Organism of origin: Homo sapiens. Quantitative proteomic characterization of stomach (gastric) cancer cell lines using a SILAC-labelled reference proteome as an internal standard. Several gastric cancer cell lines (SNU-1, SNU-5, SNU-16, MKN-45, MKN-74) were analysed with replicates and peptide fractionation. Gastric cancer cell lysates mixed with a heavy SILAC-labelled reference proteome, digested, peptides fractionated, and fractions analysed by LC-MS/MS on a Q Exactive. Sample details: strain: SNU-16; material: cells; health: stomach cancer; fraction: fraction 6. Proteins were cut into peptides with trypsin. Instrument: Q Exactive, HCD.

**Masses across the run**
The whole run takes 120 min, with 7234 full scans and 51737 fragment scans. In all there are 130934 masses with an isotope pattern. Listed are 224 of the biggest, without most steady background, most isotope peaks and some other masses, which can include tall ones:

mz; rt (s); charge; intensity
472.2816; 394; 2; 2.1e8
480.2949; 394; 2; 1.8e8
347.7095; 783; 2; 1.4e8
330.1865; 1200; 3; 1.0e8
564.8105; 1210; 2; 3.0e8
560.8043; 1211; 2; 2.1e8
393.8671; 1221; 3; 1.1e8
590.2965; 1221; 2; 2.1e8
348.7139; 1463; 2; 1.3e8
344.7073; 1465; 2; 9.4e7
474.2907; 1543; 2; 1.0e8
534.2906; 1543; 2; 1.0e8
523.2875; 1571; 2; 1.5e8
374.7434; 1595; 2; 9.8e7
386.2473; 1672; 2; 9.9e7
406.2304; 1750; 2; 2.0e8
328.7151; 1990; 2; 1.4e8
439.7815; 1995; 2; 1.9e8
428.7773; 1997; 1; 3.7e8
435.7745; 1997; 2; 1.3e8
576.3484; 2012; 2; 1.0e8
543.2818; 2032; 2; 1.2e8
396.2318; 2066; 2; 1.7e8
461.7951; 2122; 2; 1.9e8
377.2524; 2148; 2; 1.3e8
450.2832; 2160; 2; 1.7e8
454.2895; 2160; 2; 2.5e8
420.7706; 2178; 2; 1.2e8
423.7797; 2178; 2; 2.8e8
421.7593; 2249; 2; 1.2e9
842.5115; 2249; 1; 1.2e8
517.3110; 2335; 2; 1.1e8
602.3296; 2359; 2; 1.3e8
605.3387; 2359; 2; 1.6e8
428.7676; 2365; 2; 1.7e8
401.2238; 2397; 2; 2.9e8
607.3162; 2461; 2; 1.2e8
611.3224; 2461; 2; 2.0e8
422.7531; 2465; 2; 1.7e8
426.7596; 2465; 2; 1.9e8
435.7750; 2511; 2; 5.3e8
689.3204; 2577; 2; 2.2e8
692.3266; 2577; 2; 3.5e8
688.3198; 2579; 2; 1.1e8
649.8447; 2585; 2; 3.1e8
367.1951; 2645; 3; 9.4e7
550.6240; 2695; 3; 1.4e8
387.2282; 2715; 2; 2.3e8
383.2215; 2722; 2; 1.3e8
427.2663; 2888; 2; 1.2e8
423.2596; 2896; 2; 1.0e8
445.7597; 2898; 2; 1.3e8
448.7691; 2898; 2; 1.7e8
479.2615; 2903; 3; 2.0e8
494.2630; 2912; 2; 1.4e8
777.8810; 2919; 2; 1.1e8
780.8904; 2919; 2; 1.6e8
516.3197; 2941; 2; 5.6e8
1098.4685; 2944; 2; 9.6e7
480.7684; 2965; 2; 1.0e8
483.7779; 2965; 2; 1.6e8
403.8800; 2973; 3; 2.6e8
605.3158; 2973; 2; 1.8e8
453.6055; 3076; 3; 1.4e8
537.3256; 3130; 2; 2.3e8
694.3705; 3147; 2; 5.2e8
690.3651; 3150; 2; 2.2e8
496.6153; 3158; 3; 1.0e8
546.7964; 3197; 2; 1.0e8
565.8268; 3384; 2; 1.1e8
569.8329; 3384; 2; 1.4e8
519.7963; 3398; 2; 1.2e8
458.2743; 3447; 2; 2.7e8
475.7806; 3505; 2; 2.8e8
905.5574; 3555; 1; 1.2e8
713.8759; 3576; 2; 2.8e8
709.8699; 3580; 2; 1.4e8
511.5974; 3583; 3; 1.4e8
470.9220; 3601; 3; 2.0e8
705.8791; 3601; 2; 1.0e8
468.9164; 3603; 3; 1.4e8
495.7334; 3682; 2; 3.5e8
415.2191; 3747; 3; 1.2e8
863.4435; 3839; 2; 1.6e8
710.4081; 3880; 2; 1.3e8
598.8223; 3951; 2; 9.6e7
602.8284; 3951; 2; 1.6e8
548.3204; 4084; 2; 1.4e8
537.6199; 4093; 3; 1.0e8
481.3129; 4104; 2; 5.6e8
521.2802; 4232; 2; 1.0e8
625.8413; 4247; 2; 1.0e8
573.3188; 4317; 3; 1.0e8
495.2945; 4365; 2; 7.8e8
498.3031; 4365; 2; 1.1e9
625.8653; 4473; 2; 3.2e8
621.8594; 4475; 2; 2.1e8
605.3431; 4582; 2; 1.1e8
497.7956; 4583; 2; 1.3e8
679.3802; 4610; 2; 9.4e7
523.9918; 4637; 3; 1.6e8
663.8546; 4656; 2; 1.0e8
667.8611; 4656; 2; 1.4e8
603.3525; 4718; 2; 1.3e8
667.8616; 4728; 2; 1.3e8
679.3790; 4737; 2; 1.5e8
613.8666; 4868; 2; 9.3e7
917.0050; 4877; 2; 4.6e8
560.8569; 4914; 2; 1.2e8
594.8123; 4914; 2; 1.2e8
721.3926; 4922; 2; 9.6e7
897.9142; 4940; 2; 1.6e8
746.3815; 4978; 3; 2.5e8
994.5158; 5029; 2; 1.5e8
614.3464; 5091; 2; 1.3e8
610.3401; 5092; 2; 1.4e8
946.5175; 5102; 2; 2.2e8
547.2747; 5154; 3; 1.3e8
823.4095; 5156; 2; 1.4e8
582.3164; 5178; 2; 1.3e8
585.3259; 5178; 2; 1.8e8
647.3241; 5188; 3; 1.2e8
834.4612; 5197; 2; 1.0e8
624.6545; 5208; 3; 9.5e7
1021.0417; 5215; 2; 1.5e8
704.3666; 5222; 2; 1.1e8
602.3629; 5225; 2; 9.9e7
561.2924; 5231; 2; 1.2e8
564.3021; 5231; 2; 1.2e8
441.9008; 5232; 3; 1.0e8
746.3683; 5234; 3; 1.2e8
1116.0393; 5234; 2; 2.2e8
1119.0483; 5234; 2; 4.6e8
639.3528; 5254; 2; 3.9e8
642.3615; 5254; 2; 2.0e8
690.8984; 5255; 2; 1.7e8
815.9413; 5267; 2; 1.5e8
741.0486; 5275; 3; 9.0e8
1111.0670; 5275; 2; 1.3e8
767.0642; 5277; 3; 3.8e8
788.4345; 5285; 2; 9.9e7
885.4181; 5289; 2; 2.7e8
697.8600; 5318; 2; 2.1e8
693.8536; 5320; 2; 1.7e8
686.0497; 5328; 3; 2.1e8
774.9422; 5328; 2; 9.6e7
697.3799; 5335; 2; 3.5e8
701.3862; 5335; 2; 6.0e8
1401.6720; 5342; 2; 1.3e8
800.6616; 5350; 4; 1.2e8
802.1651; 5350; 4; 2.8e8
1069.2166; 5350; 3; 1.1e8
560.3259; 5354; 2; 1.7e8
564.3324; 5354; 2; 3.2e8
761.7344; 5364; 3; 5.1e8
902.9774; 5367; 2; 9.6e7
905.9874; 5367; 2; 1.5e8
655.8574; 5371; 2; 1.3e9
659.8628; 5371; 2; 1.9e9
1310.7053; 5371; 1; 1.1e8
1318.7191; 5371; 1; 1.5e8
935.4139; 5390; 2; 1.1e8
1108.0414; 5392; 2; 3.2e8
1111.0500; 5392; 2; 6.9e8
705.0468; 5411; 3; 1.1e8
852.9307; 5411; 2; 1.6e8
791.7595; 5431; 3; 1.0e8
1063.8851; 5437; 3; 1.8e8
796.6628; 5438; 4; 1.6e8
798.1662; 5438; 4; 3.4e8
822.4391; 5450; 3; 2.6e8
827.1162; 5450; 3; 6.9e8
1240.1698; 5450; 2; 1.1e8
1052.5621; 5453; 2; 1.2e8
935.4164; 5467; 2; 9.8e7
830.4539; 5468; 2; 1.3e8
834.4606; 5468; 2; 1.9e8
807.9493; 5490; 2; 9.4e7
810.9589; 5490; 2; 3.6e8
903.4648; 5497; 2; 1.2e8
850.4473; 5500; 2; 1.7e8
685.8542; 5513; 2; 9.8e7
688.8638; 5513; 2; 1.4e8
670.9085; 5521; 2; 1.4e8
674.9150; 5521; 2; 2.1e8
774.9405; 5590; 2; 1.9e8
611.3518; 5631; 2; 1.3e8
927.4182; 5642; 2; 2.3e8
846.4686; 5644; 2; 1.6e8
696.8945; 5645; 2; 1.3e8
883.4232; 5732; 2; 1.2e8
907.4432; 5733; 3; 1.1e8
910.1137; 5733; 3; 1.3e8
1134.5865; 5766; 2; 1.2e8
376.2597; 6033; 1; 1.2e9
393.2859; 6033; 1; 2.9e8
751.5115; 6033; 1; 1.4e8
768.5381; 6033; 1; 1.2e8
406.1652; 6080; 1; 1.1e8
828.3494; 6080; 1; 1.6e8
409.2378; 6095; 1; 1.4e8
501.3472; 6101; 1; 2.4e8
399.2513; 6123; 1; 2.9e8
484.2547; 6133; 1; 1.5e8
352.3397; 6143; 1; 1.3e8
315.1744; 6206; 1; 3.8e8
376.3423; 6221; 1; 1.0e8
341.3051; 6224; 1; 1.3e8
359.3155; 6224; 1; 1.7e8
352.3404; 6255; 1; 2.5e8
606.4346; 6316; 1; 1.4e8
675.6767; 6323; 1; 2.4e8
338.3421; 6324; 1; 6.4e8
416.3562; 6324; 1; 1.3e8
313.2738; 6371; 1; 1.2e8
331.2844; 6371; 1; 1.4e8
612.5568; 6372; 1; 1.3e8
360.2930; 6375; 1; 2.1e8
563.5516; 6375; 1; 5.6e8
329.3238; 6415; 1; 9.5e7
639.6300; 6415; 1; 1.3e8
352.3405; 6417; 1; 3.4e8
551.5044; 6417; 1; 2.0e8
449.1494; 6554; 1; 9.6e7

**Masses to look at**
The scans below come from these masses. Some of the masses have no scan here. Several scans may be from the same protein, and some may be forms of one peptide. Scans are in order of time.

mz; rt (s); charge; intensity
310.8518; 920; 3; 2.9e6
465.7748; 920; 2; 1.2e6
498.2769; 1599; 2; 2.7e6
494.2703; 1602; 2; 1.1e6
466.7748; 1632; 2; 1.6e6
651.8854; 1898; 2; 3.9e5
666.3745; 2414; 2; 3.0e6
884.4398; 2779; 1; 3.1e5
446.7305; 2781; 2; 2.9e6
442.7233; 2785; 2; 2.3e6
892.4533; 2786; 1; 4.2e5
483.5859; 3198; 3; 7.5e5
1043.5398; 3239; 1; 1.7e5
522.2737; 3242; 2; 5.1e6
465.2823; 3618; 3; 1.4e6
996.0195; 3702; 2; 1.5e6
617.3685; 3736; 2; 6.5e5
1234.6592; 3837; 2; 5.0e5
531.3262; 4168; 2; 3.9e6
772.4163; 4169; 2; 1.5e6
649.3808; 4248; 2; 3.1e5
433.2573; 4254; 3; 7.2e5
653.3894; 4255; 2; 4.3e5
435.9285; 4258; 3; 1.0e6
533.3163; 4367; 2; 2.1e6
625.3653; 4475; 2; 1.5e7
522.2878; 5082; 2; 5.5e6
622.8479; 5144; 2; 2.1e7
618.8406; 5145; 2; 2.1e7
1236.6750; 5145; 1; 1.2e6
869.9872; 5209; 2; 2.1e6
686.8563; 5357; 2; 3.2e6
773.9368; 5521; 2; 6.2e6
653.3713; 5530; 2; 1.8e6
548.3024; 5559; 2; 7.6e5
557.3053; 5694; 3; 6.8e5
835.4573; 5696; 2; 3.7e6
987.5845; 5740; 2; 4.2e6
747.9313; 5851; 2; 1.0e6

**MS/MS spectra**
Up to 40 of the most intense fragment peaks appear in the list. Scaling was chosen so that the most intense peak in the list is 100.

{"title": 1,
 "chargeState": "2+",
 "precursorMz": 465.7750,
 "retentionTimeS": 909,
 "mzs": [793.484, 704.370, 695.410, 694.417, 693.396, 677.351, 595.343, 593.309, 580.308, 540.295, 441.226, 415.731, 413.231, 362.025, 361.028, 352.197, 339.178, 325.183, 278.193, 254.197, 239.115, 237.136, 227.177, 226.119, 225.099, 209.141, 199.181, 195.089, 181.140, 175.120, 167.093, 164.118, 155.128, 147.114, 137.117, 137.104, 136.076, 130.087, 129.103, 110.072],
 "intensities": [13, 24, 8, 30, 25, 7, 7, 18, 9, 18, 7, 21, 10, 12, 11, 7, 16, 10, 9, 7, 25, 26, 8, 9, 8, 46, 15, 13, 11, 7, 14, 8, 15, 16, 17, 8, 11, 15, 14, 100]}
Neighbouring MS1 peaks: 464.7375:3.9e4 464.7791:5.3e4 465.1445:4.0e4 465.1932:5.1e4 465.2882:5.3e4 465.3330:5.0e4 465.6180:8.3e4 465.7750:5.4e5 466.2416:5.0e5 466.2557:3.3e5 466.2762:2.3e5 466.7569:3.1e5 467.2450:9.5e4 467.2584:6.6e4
ID: HVVFGHVK[+8.0142] 0.99
From: Peptidyl-prolyl cis-trans isomerase F, mitochondrial (PPIF, P30405)
What each peak is: imm(H) = 110.072; y1-H2O = 137.117; y1 = 155.128; int. GH-CO = 167.093; int. GH = 195.089; a2 = 209.141; b2 = 237.136; y2 = 254.197; b6²⁺ = 339.178; int. VFGH = 441.226; b5 = 540.295; y5 = 595.343; b6 = 677.351; y6 = 694.417; y7 = 793.484

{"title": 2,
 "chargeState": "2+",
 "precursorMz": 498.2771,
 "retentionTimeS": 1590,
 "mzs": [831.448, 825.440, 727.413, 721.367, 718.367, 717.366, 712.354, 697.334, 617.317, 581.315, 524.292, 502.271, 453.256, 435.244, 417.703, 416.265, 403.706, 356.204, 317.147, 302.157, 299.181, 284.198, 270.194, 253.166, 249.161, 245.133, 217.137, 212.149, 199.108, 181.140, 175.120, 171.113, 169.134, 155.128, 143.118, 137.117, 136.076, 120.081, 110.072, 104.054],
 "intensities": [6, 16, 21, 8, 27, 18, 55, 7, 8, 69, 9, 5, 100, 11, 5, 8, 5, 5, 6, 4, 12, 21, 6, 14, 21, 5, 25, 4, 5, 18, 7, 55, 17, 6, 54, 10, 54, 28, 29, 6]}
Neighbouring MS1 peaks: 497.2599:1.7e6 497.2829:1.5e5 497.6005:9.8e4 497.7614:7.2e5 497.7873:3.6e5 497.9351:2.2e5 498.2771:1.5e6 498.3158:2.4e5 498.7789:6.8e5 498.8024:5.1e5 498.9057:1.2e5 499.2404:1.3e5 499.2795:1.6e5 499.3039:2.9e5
ID: AVIMGAPGSGK[+8.0142] 0.99
From: GTP:AMP phosphotransferase AK3, mitochondrial (AK3, Q9UIJ7)
What each peak is: imm(M) = 104.054; y1-H2O = 137.117; a2 = 143.118; y1 = 155.128; b2 = 171.113; y2 = 212.149; int. IM-CO = 217.137; int. IM = 245.133; b3 = 284.198; y3 = 299.181; int. IMG = 302.157; y4 = 356.204; y5-H2O = 435.244; y5 = 453.256; y6 = 524.292; y7 = 581.315; y8 = 712.354; y9 = 825.440

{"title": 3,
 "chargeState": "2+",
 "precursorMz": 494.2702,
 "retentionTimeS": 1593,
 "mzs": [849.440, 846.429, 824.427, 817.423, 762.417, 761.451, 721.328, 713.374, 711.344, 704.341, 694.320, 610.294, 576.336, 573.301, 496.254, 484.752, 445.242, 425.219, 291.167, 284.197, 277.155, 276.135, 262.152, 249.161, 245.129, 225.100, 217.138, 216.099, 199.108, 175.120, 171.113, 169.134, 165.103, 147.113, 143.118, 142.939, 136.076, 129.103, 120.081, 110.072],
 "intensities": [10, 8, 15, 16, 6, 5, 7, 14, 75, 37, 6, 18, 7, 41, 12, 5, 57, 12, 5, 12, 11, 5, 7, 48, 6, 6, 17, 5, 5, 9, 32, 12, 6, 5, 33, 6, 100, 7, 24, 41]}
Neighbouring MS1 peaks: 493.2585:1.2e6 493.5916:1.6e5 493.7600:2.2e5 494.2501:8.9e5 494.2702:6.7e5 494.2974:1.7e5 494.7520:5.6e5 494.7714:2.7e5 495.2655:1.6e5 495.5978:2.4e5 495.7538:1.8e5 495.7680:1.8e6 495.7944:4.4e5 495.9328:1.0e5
Relative to scan 2, this peptide measures about 8.01 Da lighter. Recurring here: that scan's b2 and b3. Moved by the same mass: that scan's y1 to 147.113, y3 to 291.167, y5 to 445.242, y7 to 573.301, y8 to 704.341.
ID: AVIMGAPGSGK 0.99
From: GTP:AMP phosphotransferase AK3, mitochondrial (AK3, Q9UIJ7)
What each peak is: y1-H2O = 129.103; a2 = 143.118; y1 = 147.113; b2 = 171.113; b3 = 284.197; y3 = 291.167; y5 = 445.242; y7 = 573.301; y8 = 704.341; y9 = 817.423

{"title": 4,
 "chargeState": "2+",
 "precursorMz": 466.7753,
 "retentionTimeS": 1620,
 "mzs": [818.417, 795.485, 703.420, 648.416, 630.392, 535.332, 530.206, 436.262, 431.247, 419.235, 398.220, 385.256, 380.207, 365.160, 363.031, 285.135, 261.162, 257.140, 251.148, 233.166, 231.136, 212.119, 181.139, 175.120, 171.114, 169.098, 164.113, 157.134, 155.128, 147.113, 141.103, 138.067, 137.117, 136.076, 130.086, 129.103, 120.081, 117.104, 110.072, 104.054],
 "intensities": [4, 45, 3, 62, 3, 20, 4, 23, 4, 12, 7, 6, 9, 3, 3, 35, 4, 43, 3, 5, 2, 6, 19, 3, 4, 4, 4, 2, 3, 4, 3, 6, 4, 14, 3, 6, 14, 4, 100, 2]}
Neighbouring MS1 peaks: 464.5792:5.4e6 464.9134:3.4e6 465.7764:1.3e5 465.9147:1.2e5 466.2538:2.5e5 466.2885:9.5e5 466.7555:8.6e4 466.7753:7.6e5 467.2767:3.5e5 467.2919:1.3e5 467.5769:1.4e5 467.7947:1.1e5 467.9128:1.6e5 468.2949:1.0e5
ID: HFIVPASR[+6.0201] 0.95
From: Centromere protein V (CENPV, Q7Z7K6) (or a close relative)
What each peak is: imm(H) = 110.072; imm(F) = 120.081; int. PA-CO = 141.103; y1-NH3 = 164.113; int. PA = 169.098; y1 = 181.139; int. FI-CO = 233.166; y2-NH3 = 251.148; a2 = 257.140; int. FI = 261.162; b2 = 285.135; b3-H2O = 380.207; b3 = 398.220; y4-NH3 = 419.235; y4 = 436.262; y5 = 535.332; y6 = 648.416; y7 = 795.485

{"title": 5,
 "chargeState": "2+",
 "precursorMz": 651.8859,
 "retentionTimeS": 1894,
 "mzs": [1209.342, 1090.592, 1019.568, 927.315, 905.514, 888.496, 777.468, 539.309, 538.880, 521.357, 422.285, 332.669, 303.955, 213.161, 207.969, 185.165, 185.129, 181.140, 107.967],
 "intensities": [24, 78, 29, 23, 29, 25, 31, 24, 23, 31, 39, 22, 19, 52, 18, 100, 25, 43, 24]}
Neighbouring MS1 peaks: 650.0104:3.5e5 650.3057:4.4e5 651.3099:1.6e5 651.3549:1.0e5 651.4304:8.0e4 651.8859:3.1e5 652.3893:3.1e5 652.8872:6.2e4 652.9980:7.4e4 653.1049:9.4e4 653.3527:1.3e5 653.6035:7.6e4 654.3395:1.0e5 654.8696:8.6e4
ID: VIANQQQVLQR[+6.0201] 0.99
From: Prostate tumor-overexpressed gene 1 protein (PTOV1, Q86YD1)
What each peak is: y1 = 181.140; int. IA = 185.129; a2 = 185.165; b2 = 213.161; y3 = 422.285; y4 = 521.357; y6 = 777.468; y7-NH3 = 888.496; y7 = 905.514; y8 = 1019.568; y9 = 1090.592

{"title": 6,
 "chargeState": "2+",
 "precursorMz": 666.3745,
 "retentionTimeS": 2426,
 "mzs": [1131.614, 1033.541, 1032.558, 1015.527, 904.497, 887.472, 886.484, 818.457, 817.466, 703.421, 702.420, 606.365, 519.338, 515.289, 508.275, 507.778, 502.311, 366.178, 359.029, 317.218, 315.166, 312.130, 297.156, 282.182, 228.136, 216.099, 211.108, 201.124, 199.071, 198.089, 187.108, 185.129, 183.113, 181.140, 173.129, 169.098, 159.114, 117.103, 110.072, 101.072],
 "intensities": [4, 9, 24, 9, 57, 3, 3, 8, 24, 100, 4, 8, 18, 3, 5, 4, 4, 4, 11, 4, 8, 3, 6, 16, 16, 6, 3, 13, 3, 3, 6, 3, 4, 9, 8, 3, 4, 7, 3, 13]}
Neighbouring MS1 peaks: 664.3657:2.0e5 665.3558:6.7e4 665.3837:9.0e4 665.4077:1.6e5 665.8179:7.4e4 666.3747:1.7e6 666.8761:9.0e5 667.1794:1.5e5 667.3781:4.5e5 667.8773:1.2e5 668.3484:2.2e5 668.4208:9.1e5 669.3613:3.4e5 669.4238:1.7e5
ID: LSVQSNPSPQLR[+6.0201] 0.99
From: Zinc finger CCCH domain-containing protein 11A (ZC3H11A, O75152) (or a close relative)
What each peak is: imm(Q) = 101.072; int. SV-CO = 159.114; int. SV-H2O = 169.098; a2 = 173.129; y1 = 181.140; b2-H2O = 183.113; int. SV = 187.108; int. QS-H2O = 198.089; b2 = 201.124; int. QS = 216.099; int. VQ = 228.136; b3-H2O = 282.182; int. SVQ-H2O = 297.156; int. SVQ = 315.166; y4-NH3 = 502.311; y9-H2O²⁺ = 507.778; b5 = 515.289; y4 = 519.338; y5 = 606.365; y6 = 703.421; y7 = 817.466; y8-H2O = 886.484; y8-NH3 = 887.472; y8 = 904.497; y9-NH3 = 1015.527; y9 = 1032.558

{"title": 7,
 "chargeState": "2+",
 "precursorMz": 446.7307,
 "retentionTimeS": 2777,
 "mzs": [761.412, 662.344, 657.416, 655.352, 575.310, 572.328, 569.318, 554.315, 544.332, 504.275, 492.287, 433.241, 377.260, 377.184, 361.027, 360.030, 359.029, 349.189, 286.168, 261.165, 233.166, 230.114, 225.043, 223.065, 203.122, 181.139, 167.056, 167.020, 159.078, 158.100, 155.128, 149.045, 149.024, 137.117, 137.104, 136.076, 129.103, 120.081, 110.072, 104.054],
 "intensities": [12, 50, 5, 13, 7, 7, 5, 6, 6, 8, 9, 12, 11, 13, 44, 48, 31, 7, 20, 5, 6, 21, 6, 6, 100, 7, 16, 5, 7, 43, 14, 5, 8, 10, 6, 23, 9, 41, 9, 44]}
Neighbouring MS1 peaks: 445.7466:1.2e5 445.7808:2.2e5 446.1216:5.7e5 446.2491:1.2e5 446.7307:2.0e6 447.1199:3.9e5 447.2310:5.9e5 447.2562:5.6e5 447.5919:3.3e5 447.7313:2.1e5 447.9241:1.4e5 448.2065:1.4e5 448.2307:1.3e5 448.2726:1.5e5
ID: MVSAAFMK[+8.0142] 0.99
From: DNA replication licensing factor MCM3 (MCM3, P25205)
What each peak is: imm(M) = 104.054; imm(F) = 120.081; y1-H2O = 137.117; y1 = 155.128; int. SA = 159.078; a2 = 203.122; int. SAA = 230.114; y2 = 286.168; int. SAAF = 377.184; y3 = 433.241; y4 = 504.275; y5 = 575.310; y6 = 662.344; y7 = 761.412

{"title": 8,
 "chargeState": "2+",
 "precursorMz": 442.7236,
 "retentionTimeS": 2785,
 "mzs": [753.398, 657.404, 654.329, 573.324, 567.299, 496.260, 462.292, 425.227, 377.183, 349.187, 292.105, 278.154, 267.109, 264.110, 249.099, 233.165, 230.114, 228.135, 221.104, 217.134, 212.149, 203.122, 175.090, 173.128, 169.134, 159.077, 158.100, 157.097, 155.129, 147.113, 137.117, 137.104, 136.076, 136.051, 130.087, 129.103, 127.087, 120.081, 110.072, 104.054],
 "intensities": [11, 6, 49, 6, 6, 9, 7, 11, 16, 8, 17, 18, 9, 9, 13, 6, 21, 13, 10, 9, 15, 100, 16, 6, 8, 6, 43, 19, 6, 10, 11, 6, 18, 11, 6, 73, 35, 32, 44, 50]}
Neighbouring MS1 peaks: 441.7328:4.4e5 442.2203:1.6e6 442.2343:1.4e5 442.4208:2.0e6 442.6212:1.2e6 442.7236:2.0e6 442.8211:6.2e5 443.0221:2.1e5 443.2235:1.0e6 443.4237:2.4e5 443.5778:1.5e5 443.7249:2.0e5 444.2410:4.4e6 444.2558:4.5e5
Relative to scan 7, this peptide measures about 8.01 Da lighter. Shifted by that mass: scan 7's y1 to 147.113, y2 to 278.154, y3 to 425.227, y4 to 496.260, y5 to 567.299.
ID: MVSAAFMK 0.99
From: DNA replication licensing factor MCM3 (MCM3, P25205)
What each peak is: imm(M) = 104.054; imm(F) = 120.081; y1-H2O = 129.103; y1-NH3 = 130.087; y1 = 147.113; a2 = 203.122; int. SAA = 230.114; y2 = 278.154; int. SAAF = 377.183; y3 = 425.227; y4 = 496.260; y5 = 567.299; y6 = 654.329; y7 = 753.398

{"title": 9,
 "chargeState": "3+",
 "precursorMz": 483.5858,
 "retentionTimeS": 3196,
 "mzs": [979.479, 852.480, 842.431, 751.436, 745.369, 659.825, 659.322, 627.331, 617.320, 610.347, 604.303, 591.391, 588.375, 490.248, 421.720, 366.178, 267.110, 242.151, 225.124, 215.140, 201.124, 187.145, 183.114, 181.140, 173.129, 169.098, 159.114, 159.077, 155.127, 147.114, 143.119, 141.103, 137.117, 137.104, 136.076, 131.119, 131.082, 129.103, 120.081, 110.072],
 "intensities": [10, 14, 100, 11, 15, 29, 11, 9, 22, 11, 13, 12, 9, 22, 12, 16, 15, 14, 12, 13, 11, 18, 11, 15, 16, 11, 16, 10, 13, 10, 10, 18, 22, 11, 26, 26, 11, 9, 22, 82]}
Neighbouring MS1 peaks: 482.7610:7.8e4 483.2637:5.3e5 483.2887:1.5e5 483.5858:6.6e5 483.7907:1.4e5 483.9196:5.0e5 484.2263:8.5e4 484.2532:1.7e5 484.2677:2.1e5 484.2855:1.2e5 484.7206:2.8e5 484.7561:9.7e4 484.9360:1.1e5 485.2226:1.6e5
ID: IQVEHPQMTFGR[+6.0201] 0.99
From: Protein SSX1 (SSX1, Q16384)
What each peak is: imm(H) = 110.072; imm(F) = 120.081; y1 = 181.140; b2-NH3 = 225.124; b2 = 242.151; int. EH = 267.110; int. VEH = 366.178; y7²⁺ = 421.720; y8²⁺ = 490.248; y10²⁺ = 604.303; y5 = 617.320; y11-H2O²⁺ = 659.322; y11-NH3²⁺ = 659.825; y6 = 745.369; y7 = 842.431; y8 = 979.479

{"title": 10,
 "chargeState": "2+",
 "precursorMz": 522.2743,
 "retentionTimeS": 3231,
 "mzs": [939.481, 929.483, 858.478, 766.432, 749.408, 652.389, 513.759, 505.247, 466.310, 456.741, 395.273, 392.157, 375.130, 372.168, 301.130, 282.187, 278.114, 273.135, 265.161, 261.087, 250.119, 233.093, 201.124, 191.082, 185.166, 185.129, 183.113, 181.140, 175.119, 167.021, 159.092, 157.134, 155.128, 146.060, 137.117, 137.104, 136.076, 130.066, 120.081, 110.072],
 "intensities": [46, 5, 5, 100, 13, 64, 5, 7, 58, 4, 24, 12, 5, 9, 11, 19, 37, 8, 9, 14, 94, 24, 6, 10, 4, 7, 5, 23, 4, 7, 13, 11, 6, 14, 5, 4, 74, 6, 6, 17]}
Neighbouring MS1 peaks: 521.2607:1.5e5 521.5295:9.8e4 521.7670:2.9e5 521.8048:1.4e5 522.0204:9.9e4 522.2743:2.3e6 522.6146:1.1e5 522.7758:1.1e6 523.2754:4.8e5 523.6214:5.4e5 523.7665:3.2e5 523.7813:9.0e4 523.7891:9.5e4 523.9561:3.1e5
ID: NYNWAITR[+6.0201] 0.99
From: Small ribosomal subunit protein mS26 (MRPS26, Q9BYN8)
What each peak is: imm(Y) = 136.076; int. AI-CO = 157.134; imm(W) = 159.092; y1 = 181.140; int. AI = 185.129; a2 = 250.119; b2-NH3 = 261.087; y2-NH3 = 265.161; int. NW-CO = 273.135; b2 = 278.114; y2 = 282.187; int. NW = 301.130; int. NWA = 372.168; b3-NH3 = 375.130; b3 = 392.157; y3 = 395.273; y7-NH3²⁺ = 456.741; y4 = 466.310; precursor-NH3²⁺ = 513.759; y5 = 652.389; y6-NH3 = 749.408; y6 = 766.432

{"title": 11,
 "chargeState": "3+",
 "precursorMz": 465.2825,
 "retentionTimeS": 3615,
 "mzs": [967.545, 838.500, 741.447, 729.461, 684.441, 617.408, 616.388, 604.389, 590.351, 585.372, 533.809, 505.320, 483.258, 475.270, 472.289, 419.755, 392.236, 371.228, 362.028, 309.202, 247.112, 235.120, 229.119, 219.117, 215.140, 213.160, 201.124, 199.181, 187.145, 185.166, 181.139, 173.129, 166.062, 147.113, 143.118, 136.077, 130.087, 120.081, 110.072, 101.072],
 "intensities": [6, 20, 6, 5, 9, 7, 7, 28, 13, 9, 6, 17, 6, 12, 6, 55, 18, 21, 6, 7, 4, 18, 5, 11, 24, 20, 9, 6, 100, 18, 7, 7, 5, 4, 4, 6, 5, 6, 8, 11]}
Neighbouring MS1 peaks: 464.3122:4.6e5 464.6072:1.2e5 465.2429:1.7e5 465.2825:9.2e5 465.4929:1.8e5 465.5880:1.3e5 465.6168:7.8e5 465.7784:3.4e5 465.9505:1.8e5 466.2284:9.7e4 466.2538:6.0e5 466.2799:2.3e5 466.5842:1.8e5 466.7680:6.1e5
ID: TLIVEPHVIPNR[+6.0201] 0.99
From: RNA helicase aquarius (AQR, O60306)
What each peak is: imm(H) = 110.072; y1 = 181.139; int. IV-CO = 185.166; a2 = 187.145; int. VE-CO = 201.124; int. IV = 213.160; b2 = 215.140; int. VE = 229.119; int. PH = 235.120; y6²⁺ = 371.228; y3 = 392.236; y7²⁺ = 419.755; y8-H2O²⁺ = 475.270; y4 = 505.320; y9²⁺ = 533.809; y10²⁺ = 590.351; y5 = 604.389; y6 = 741.447; y7 = 838.500; y8 = 967.545

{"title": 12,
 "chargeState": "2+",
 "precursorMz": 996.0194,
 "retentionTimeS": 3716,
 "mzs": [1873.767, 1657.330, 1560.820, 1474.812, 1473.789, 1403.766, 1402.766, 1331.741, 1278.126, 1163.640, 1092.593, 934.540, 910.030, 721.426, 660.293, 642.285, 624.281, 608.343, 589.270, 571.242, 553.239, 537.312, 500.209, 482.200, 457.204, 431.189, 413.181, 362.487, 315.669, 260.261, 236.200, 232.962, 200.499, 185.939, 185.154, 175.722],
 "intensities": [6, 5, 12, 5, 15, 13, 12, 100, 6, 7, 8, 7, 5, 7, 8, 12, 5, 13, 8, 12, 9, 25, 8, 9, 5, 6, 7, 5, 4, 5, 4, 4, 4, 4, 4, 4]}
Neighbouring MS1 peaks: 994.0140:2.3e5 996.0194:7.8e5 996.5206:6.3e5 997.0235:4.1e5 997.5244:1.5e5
ID: SGASGASAAPAASAAAALAPSATR[+6.0201] 0.90
From: Centromere protein V (CENPV, Q7Z7K6)
What each peak is: b6-H2O = 413.181; b6 = 431.189; b7-H2O = 500.209; y5 = 537.312; b8-H2O = 571.242; y6 = 608.343; b9-H2O = 642.285; b9 = 660.293; y7 = 721.426; y10 = 934.540; y12 = 1092.593; y13 = 1163.640; y15 = 1331.741; y16 = 1402.766; y16 isotope = 1403.766; y17 = 1473.789; y18 = 1560.820

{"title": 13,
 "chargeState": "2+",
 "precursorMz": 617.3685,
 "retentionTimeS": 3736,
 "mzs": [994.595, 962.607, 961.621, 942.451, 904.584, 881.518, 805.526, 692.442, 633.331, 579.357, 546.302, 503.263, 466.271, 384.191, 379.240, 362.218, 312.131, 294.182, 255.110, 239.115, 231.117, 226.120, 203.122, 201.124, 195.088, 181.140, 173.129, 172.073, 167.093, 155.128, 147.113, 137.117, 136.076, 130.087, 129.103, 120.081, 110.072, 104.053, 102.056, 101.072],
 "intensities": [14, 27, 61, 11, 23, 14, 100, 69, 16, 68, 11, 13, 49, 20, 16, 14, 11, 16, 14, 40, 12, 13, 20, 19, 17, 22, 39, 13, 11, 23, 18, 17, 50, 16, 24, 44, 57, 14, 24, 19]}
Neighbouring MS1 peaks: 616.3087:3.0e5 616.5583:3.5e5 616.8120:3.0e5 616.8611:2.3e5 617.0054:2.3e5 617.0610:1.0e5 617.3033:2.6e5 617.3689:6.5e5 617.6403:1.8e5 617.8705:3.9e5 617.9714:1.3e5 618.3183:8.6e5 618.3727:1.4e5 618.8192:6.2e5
ID: NGTGVLILSPTR[+6.0201] 0.99
From: ATP-dependent RNA helicase DDX18 (DDX18, Q9NVP1)
What each peak is: b2 = 172.073; int. LS-CO = 173.129; y1 = 181.140; int. LS = 201.124; b3-H2O = 255.110; b4-H2O = 312.131; y3-NH3 = 362.218; y3 = 379.240; y4 = 466.271; y5 = 579.357; y6 = 692.442; y7 = 805.526; y8 = 904.584; y9 = 961.621

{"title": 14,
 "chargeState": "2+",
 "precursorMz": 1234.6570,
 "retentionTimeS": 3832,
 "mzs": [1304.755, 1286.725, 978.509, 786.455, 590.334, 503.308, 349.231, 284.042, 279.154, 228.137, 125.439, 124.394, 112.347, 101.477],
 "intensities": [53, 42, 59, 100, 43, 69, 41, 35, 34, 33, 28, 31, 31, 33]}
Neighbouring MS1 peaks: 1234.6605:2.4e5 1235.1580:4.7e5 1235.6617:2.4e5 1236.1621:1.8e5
ID: NLSPTPASPNQGPPPQVPVSPGPPK[+8.0142] 0.90
From: Endoplasmic reticulum junction formation protein lunapark (LNPK, Q9C0E8)
What each peak is: b2 = 228.137; y3 = 349.231; y5 = 503.308; y6 = 590.334; y8 = 786.455; y20²⁺ = 978.509; y13-H2O = 1286.725; y13 = 1304.755

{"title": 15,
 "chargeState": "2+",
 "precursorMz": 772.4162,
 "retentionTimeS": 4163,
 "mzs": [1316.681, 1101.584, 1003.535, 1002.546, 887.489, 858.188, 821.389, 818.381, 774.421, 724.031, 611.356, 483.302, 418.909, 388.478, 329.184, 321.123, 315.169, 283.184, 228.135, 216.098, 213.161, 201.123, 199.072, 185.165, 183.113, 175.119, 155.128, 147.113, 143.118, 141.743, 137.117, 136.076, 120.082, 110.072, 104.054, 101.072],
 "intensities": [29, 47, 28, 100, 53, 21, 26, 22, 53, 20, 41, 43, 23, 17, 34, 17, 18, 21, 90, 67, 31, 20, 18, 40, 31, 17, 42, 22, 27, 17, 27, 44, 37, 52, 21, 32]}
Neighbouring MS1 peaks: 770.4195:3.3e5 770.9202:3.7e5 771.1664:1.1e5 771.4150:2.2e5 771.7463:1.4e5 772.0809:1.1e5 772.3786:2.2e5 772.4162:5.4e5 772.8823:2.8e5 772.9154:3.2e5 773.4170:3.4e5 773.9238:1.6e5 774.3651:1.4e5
ID: LNTNVDLYQSLQK[+8.0142] 0.99
From: Mitochondrial intermediate peptidase (MIPEP, Q99797)
What each peak is: imm(Q) = 101.072; imm(Y) = 136.076; y1-H2O = 137.117; y1 = 155.128; int. SL-H2O = 183.113; int. SL = 201.123; int. NT = 216.098; b2 = 228.135; y2 = 283.184; b3 = 329.184; y4 = 483.302; y5 = 611.356; y6 = 774.421; y8 = 1002.546; y9 = 1101.584; y11 = 1316.681

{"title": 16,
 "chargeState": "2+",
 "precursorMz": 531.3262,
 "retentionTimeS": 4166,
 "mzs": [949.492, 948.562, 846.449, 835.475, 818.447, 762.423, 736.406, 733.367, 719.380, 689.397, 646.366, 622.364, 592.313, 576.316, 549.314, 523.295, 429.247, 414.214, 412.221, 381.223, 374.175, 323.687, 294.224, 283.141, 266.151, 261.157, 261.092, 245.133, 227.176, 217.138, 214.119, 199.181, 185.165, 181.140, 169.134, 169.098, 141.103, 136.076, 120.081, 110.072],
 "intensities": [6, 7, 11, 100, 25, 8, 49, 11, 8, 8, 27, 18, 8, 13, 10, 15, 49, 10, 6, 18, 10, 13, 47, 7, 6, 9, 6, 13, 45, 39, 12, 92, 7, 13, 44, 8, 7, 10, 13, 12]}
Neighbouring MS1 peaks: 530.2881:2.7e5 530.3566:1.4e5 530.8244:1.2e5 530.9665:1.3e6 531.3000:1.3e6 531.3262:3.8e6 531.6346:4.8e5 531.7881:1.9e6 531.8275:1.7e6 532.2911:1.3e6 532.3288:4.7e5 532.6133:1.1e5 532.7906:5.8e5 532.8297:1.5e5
ID: LIVNVNDLR[+6.0201] 0.99
From: DNA replication licensing factor MCM3 (MCM3, P25205)
What each peak is: y1 = 181.140; a2 = 199.181; int. VN = 214.119; b2 = 227.176; y2 = 294.224; y4 = 523.295; y5 = 622.364; y6-NH3 = 719.380; y6 = 736.406; y7-NH3 = 818.447; y7 = 835.475; y8 = 948.562

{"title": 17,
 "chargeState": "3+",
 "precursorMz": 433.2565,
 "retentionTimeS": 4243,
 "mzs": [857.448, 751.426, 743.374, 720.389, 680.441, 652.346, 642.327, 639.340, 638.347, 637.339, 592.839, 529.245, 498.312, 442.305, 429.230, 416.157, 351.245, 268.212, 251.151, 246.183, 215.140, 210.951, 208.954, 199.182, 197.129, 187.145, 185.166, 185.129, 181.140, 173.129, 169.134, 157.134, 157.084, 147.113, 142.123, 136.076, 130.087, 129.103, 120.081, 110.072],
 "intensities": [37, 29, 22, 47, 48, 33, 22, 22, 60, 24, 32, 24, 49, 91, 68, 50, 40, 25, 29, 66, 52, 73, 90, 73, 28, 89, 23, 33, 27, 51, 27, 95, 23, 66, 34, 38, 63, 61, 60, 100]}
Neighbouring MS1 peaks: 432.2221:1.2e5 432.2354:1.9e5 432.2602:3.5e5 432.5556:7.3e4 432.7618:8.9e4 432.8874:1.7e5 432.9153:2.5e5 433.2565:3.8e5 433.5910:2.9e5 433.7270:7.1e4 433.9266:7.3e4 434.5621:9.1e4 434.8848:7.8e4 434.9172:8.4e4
ID: LTLLHYDPVVK 0.99
From: Large ribosomal subunit protein bL33m (MRPL33, O75394)
What each peak is: imm(H) = 110.072; y1-H2O = 129.103; y1-NH3 = 130.087; imm(Y) = 136.076; y1 = 147.113; y3²⁺ = 173.129; a2 = 187.145; b2-H2O = 197.129; b2 = 215.140; y2 = 246.183; int. LH = 251.151; int. HYD = 416.157; y7²⁺ = 429.230; y4 = 442.305; int. LHYD = 529.245; y10²⁺ = 592.839; y6 = 720.389; y7 = 857.448

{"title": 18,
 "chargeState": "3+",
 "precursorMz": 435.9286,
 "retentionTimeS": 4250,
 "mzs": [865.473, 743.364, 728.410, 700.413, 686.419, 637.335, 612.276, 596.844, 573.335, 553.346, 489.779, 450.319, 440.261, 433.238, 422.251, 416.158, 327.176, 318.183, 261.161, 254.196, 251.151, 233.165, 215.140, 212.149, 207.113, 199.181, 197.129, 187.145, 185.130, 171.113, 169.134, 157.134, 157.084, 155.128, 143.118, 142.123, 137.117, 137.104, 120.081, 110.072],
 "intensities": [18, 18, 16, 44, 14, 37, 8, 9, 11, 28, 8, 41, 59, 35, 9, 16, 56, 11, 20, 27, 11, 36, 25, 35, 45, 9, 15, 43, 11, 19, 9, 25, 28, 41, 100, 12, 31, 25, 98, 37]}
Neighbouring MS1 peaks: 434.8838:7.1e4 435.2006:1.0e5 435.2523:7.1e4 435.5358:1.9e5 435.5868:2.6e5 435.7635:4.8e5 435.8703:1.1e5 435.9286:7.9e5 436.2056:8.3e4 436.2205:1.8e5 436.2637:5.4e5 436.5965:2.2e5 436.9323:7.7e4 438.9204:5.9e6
Relative to scan 17, the neutral mass is about 8.02 Da heavier. The peaks in common include scan 17's b2. Shifted by that mass: scan 17's y1 to 155.128, y2 to 254.196, y4 to 450.319, y6 to 728.410, y7 to 865.473.
ID: LTLLHYDPVVK[+8.0142] 0.99
From: Large ribosomal subunit protein bL33m (MRPL33, O75394)
What each peak is: imm(H) = 110.072; y1-H2O = 137.117; y1 = 155.128; a2 = 187.145; b2-H2O = 197.129; b2 = 215.140; y2 = 254.196; int. HYD = 416.158; y7²⁺ = 433.238; y4 = 450.319; y8²⁺ = 489.779; y10²⁺ = 596.844; y6 = 728.410; y7 = 865.473

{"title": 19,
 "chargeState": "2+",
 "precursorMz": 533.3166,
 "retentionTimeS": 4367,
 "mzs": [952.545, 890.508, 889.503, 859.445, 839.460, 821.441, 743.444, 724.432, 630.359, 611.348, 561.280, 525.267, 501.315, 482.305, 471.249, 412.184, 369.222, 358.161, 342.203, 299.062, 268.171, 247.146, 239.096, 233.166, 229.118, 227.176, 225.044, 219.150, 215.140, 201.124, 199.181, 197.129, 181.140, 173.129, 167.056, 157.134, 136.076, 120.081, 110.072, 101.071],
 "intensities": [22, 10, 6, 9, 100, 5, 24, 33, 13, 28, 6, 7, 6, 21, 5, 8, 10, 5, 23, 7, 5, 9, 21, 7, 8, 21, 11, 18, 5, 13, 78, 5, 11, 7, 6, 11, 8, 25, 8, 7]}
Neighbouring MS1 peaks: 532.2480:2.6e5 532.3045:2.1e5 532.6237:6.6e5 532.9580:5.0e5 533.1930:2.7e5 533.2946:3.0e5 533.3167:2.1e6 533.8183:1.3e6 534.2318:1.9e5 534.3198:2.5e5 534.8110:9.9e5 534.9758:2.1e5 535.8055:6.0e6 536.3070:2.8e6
ID: LLDLELTSR[+6.0201] 0.99
From: Small ribosomal subunit protein bS1m (MRPS28, Q9Y2Q9)
What each peak is: y1 = 181.140; int. LT-H2O = 197.129; a2 = 199.181; int. LD-CO = 201.124; int. LT = 215.140; b2 = 227.176; int. LD = 229.118; y2 = 268.171; b3 = 342.203; int. DLE = 358.161; y3 = 369.222; int. LDLE = 471.249; y4 = 482.305; y5 = 611.348; y6 = 724.432; y7-H2O = 821.441; y7 = 839.460; y8 = 952.545

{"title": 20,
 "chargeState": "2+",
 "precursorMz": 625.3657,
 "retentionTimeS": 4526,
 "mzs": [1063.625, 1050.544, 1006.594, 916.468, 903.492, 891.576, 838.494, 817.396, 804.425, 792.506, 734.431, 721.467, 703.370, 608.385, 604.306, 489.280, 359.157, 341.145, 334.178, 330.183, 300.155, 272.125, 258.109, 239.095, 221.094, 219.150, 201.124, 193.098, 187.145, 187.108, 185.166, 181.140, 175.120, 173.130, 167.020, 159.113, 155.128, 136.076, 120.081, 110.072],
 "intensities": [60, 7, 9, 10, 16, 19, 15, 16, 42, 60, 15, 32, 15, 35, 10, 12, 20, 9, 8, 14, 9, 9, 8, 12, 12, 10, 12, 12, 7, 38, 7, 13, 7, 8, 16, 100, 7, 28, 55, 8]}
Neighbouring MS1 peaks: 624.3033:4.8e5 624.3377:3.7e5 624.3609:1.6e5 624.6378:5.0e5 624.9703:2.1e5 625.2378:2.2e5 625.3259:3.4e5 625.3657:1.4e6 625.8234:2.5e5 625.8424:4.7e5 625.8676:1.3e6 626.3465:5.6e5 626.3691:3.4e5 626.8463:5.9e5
ID: SVGDVALSQIVR[+6.0201] 0.99
From: Activating signal cointegrator 1 complex subunit 3 (ASCC3, Q8N3C0)
What each peak is: a2 = 159.113; int. LS-CO = 173.130; y1 = 181.140; b2 = 187.108; int. LS = 201.124; int. VGD = 272.125; b4-H2O = 341.145; b4 = 359.157; y5 = 608.385; y6 = 721.467; y7 = 792.506; y8 = 891.576; y9 = 1006.594; y10 = 1063.625

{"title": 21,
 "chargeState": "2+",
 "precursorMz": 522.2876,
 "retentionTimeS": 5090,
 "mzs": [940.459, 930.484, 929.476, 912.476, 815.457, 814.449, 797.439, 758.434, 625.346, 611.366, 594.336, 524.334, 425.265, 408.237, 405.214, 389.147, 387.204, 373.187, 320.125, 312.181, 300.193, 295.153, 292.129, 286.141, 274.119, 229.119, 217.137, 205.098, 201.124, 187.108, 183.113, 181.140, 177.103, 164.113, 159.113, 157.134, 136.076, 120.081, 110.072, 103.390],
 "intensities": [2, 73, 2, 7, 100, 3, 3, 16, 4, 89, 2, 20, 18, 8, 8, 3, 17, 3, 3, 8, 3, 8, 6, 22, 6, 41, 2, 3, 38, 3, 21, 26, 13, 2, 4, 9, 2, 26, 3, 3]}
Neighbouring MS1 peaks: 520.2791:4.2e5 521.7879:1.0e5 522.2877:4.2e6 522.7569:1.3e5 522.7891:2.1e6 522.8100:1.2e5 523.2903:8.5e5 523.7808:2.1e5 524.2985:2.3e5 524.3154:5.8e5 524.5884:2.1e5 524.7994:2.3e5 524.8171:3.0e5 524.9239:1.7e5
ID: LDGFSVLMR[+6.0201] 0.99
From: Hsp70-binding protein 1 (HSPBP1, Q9NZL4)
What each peak is: imm(F) = 120.081; int. SV-CO = 159.113; y1-NH3 = 164.113; int. GF-CO = 177.103; y1 = 181.140; int. SV = 187.108; a2 = 201.124; int. GF = 205.098; b2 = 229.119; int. GFS-H2O = 274.119; b3 = 286.141; int. GFS = 292.129; y2-NH3 = 295.153; int. SVL = 300.193; y2 = 312.181; int. DGF = 320.125; y3 = 425.265; y4 = 524.334; y5-NH3 = 594.336; y5 = 611.366; y6 = 758.434; y7-H2O = 797.439; y7 = 815.457; y8-H2O = 912.476; y8 = 930.484

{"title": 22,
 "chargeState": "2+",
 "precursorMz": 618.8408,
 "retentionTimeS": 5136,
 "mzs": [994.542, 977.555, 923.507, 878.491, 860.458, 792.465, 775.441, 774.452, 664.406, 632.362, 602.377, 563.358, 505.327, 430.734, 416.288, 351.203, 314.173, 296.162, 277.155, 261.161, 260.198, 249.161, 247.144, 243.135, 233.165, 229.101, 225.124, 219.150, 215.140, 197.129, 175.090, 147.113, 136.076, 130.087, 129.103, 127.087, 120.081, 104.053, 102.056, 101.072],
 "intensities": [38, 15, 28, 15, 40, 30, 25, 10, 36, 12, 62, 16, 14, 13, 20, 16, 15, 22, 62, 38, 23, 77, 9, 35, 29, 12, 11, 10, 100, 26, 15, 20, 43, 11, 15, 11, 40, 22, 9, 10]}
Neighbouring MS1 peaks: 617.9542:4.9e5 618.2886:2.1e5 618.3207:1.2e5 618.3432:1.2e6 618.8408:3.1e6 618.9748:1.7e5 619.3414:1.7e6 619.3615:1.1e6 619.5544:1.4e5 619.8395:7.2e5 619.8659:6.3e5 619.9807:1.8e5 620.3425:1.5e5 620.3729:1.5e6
ID: ELAMQTFGVLK 0.99
From: ATP-dependent RNA helicase DDX18 (DDX18, Q9NVP1)
What each peak is: imm(Q) = 101.072; a1 = 102.056; imm(M) = 104.053; imm(F) = 120.081; y1-H2O = 129.103; y1-NH3 = 130.087; y1 = 147.113; a2 = 215.140; b2-H2O = 225.124; b2 = 243.135; y2 = 260.198; b3-H2O = 296.162; b3 = 314.173; y4 = 416.288; y5 = 563.358; y6 = 664.406; y7-H2O = 774.452; y7-NH3 = 775.441; y7 = 792.465; y8 = 923.507; y9 = 994.542

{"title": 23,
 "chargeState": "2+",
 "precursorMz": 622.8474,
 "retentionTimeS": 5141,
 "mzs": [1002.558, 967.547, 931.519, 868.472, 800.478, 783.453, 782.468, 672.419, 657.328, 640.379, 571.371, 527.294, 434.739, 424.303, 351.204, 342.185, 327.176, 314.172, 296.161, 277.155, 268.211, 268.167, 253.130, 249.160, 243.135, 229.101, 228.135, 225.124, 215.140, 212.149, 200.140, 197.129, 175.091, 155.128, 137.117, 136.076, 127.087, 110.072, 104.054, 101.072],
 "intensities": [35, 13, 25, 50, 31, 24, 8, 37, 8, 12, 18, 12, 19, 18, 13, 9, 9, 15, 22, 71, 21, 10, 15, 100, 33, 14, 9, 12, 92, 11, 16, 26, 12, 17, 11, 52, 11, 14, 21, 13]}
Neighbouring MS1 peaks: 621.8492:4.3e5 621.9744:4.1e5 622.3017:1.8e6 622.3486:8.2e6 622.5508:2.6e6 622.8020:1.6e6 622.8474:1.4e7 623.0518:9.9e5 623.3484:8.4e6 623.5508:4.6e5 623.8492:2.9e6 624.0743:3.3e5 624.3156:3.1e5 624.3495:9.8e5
Against scan 22, the neutral mass is about 8.01 Da heavier. Shared peaks include that scan's b2 and b3. Moved by the same mass: that scan's y1 to 155.128, y2 to 268.211, y4 to 424.303, y5 to 571.371, y6 to 672.419.
ID: ELAMQTFGVLK[+8.0142] 0.99
From: ATP-dependent RNA helicase DDX18 (DDX18, Q9NVP1)
What each peak is: imm(Q) = 101.072; imm(M) = 104.054; y1-H2O = 137.117; y1 = 155.128; a2 = 215.140; b2-H2O = 225.124; b2 = 243.135; y2 = 268.211; b3-H2O = 296.161; b3 = 314.172; y4 = 424.303; y5 = 571.371; y6 = 672.419; y7-H2O = 782.468; y7-NH3 = 783.453; y7 = 800.478; y8 = 931.519; y9 = 1002.558

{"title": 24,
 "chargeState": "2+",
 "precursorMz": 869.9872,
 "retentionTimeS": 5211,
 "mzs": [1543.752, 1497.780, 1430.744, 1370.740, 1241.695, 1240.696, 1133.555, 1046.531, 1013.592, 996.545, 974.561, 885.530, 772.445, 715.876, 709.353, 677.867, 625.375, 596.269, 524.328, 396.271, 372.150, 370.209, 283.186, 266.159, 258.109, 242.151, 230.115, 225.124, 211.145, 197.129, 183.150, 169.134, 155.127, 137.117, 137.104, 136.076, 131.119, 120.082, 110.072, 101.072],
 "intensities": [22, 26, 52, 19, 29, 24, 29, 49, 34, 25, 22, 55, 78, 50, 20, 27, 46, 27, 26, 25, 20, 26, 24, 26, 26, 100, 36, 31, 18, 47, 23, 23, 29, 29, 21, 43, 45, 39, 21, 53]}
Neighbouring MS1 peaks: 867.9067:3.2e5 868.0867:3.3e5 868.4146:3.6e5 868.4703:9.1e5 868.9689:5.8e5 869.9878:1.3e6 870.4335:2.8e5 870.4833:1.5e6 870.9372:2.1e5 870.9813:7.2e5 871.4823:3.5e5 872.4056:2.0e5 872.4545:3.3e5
ID: LQQENLQIFTQLQK[+8.0142] 0.99
From: Serine/threonine-protein kinase Nek9 (NEK9, Q8TD19)
What each peak is: imm(Q) = 101.072; imm(F) = 120.082; y1-H2O = 137.117; y1 = 155.127; b2-NH3 = 225.124; int. TQ = 230.115; b2 = 242.151; int. QE = 258.109; y2-NH3 = 266.159; y2 = 283.186; b3 = 370.209; int. QEN = 372.150; y3 = 396.271; y4 = 524.328; b5-NH3 = 596.269; y5 = 625.375; b6-NH3 = 709.353; y6 = 772.445; y7 = 885.530; y8 = 1013.592

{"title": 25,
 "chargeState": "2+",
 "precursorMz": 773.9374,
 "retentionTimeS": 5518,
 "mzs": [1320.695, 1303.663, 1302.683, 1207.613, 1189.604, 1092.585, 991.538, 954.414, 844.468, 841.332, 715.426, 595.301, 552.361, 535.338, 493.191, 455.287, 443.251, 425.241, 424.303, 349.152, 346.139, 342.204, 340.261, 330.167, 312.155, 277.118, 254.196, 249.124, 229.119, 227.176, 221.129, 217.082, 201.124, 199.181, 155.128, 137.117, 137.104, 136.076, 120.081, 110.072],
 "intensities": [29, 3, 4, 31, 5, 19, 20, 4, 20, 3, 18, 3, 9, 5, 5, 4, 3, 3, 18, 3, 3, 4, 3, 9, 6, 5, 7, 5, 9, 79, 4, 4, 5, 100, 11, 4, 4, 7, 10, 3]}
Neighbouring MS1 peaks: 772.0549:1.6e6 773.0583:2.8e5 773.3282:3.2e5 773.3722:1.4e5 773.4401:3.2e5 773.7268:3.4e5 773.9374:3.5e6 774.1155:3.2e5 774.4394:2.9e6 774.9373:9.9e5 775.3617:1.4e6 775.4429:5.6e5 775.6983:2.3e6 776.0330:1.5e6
ID: LLLDTFEYQGLVK[+8.0142] 0.99
From: Centromere protein V (CENPV, Q7Z7K6)
What each peak is: imm(F) = 120.081; imm(Y) = 136.076; y1-H2O = 137.117; y1 = 155.128; a2 = 199.181; int. LD-CO = 201.124; int. DT = 217.082; int. TF-CO = 221.129; b2 = 227.176; int. LD = 229.119; int. TF = 249.124; y2 = 254.196; int. FE = 277.118; int. LDT-H2O = 312.155; int. LDT = 330.167; b3 = 340.261; int. LLD = 342.204; int. YQG = 349.152; y4 = 424.303; int. LLDT = 443.251; b4 = 455.287; int. DTFE = 493.191; y5-NH3 = 535.338; y5 = 552.361; y10-H2O²⁺ = 595.301; y6 = 715.426; y7 = 844.468; y8 = 991.538; y9 = 1092.585; y10-H2O = 1189.604; y10 = 1207.613; y11-H2O = 1302.683; y11-NH3 = 1303.663; y11 = 1320.695

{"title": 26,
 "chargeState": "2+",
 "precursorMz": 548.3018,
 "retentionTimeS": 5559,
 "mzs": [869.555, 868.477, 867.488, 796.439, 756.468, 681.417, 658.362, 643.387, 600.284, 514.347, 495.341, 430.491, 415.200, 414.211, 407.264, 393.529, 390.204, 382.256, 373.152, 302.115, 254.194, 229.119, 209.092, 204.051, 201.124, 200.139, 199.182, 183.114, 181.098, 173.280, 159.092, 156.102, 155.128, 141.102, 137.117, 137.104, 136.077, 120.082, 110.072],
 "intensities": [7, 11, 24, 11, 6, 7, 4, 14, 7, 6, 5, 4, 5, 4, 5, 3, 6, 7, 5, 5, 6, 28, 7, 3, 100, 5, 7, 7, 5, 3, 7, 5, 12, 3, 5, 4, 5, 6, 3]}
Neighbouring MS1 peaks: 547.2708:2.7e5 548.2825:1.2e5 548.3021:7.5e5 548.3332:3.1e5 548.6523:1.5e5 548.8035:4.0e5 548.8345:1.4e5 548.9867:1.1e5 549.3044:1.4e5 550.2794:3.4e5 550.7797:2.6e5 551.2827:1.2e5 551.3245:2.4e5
ID: DLADWLNIK[+8.0142] 0.99
From: Activating signal cointegrator 1 complex subunit 3 (ASCC3, Q8N3C0)
What each peak is: y1-H2O = 137.117; y1 = 155.128; imm(W) = 159.092; a2 = 201.124; b2 = 229.119; int. DW = 302.115; int. ADW = 373.152; y3 = 382.256; int. DWL = 415.200; y4 = 495.341; y5 = 681.417; y6 = 796.439; y7 = 867.488

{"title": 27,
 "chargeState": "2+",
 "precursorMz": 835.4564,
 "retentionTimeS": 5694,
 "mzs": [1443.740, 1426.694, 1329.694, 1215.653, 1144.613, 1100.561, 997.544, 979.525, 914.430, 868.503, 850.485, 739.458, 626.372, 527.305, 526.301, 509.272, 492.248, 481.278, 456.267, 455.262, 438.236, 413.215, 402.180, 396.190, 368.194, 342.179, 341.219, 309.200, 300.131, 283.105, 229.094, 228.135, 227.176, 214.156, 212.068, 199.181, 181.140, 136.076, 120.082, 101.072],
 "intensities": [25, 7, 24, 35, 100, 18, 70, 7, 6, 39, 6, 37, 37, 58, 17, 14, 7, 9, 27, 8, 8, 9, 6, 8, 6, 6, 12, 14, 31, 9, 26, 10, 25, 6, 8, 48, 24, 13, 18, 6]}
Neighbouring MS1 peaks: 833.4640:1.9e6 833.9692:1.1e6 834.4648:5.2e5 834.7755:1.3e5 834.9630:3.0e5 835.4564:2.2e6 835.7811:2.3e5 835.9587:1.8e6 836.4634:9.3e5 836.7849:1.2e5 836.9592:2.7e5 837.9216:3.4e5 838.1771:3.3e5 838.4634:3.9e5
ID: LLNNAFEELVAFQR[+6.0201] 0.99
From: DNA replication licensing factor MCM3 (MCM3, P25205)
What each peak is: imm(Q) = 101.072; imm(F) = 120.082; y1 = 181.140; a2 = 199.181; b2 = 227.176; int. LN = 228.135; int. NN = 229.094; int. NNA = 300.131; y2 = 309.200; b3 = 341.219; int. LNN = 342.179; int. LNNA = 413.215; b4-NH3 = 438.236; b4 = 455.262; y3 = 456.267; b5-NH3 = 509.272; b5 = 526.301; y4 = 527.305; y5 = 626.372; y6 = 739.458; y7-H2O = 850.485; y7 = 868.503; b8-NH3 = 914.430; y8-H2O = 979.525; y8 = 997.544; y9 = 1144.613; y10 = 1215.653; y11 = 1329.694; y12 = 1443.740

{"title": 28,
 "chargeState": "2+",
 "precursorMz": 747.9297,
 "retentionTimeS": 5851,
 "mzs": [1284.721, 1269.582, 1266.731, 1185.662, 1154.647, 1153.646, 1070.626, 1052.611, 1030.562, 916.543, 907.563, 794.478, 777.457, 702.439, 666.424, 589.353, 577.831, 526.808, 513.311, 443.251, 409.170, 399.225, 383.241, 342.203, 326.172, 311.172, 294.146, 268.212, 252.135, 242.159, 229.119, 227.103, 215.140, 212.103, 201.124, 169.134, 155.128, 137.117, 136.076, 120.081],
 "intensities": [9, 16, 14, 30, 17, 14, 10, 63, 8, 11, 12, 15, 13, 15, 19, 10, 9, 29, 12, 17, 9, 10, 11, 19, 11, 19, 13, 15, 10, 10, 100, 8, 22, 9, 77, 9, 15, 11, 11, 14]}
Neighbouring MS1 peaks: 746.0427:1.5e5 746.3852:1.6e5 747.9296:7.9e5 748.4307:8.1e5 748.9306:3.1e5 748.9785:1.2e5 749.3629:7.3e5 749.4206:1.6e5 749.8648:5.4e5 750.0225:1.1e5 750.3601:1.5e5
ID: VEITPESILSALSK[+8.0142] 0.85
From: Regulation of nuclear pre-mRNA domain-containing protein 2 (RPRD2, Q5VT52)
What each peak is: y1-H2O = 137.117; y1 = 155.128; a2 = 201.124; int. IT = 215.140; int. PE = 227.103; b2 = 229.119; y2 = 242.159; b3 = 342.203; b4 = 443.251; y5 = 513.311; y10²⁺ = 526.808; y10 = 1052.611; y11 = 1153.646; y11 isotope = 1154.647; y12 = 1266.731

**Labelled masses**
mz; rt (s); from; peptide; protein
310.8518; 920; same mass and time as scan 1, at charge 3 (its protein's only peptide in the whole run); HVVFGHVK[+8.0142]; PPIF (rests on one peptide)
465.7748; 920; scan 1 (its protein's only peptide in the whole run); HVVFGHVK[+8.0142]; PPIF (rests on one peptide)
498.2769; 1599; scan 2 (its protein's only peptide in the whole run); AVIMGAPGSGK[+8.0142]; AK3 (rests on one peptide)
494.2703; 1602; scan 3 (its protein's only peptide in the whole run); AVIMGAPGSGK; AK3 (rests on one peptide)
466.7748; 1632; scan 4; HFIVPASR[+6.0201]; CENPV (or a close relative)
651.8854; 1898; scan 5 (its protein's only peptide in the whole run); VIANQQQVLQR[+6.0201]; PTOV1 (rests on one peptide)
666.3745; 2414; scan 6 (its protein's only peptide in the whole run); LSVQSNPSPQLR[+6.0201]; ZC3H11A (or a close relative) (rests on one peptide)
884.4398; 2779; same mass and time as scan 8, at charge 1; MVSAAFMK; MCM3
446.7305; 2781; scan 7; MVSAAFMK[+8.0142]; MCM3
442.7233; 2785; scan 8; MVSAAFMK; MCM3
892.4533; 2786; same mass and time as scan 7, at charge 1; MVSAAFMK[+8.0142]; MCM3
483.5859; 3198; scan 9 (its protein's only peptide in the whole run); IQVEHPQMTFGR[+6.0201]; SSX1 (rests on one peptide)
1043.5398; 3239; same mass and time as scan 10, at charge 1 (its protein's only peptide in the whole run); NYNWAITR[+6.0201]; MRPS26 (rests on one peptide)
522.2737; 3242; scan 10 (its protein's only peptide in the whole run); NYNWAITR[+6.0201]; MRPS26 (rests on one peptide)
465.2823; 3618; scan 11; TLIVEPHVIPNR[+6.0201]; AQR
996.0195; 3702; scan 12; SGASGASAAPAASAAAALAPSATR[+6.0201]; CENPV
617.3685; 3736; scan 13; NGTGVLILSPTR[+6.0201]; DDX18
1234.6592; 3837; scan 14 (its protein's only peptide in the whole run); NLSPTPASPNQGPPPQVPVSPGPPK[+8.0142]; LNPK (rests on one peptide)
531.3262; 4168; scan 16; LIVNVNDLR[+6.0201]; MCM3
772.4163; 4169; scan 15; LNTNVDLYQSLQK[+8.0142]; MIPEP
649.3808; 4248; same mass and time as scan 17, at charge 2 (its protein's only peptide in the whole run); LTLLHYDPVVK; MRPL33 (rests on one peptide)
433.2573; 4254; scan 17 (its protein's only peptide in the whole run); LTLLHYDPVVK; MRPL33 (rests on one peptide)
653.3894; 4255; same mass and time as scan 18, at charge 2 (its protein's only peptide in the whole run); LTLLHYDPVVK[+8.0142]; MRPL33 (rests on one peptide)
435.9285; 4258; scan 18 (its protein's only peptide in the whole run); LTLLHYDPVVK[+8.0142]; MRPL33 (rests on one peptide)
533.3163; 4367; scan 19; LLDLELTSR[+6.0201]; MRPS28
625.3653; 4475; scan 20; SVGDVALSQIVR[+6.0201]; ASCC3
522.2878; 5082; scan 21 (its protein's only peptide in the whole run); LDGFSVLMR[+6.0201]; HSPBP1 (rests on one peptide)
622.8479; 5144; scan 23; ELAMQTFGVLK[+8.0142]; DDX18
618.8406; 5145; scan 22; ELAMQTFGVLK; DDX18
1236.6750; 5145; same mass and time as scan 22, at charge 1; ELAMQTFGVLK; DDX18
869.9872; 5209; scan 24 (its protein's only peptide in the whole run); LQQENLQIFTQLQK[+8.0142]; NEK9 (rests on one peptide)
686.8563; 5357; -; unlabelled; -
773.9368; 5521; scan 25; LLLDTFEYQGLVK[+8.0142]; CENPV
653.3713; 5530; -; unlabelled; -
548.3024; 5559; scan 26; DLADWLNIK[+8.0142]; ASCC3
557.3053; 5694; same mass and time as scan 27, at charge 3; LLNNAFEELVAFQR[+6.0201]; MCM3
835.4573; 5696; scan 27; LLNNAFEELVAFQR[+6.0201]; MCM3
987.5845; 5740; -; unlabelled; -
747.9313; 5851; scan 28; VEITPESILSALSK[+8.0142]; RPRD2

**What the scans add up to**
- Scans 4, 12 and 25: 3 peptides of Centromere protein V (CENPV, Q7Z7K6). These scans cover residues 18-41, 135-147 and 184-191 of its 275 residues. 1 of the peptides could also come from a close relative.
- Scans 7, 8, 16 and 27: 3 peptides of DNA replication licensing factor MCM3 (MCM3, P25205). These scans cover residues 47-55, 65-78 and 562-569 of its 808 residues.
- Scans 13, 22 and 23: 2 peptides of ATP-dependent RNA helicase DDX18 (DDX18, Q9NVP1). These scans cover residues 250-272 of its 670 residues.
- Scans 20 and 26: 2 peptides of Activating signal cointegrator 1 complex subunit 3 (ASCC3, Q8N3C0). These scans cover residues 595-606 and 1498-1506 of its 2202 residues.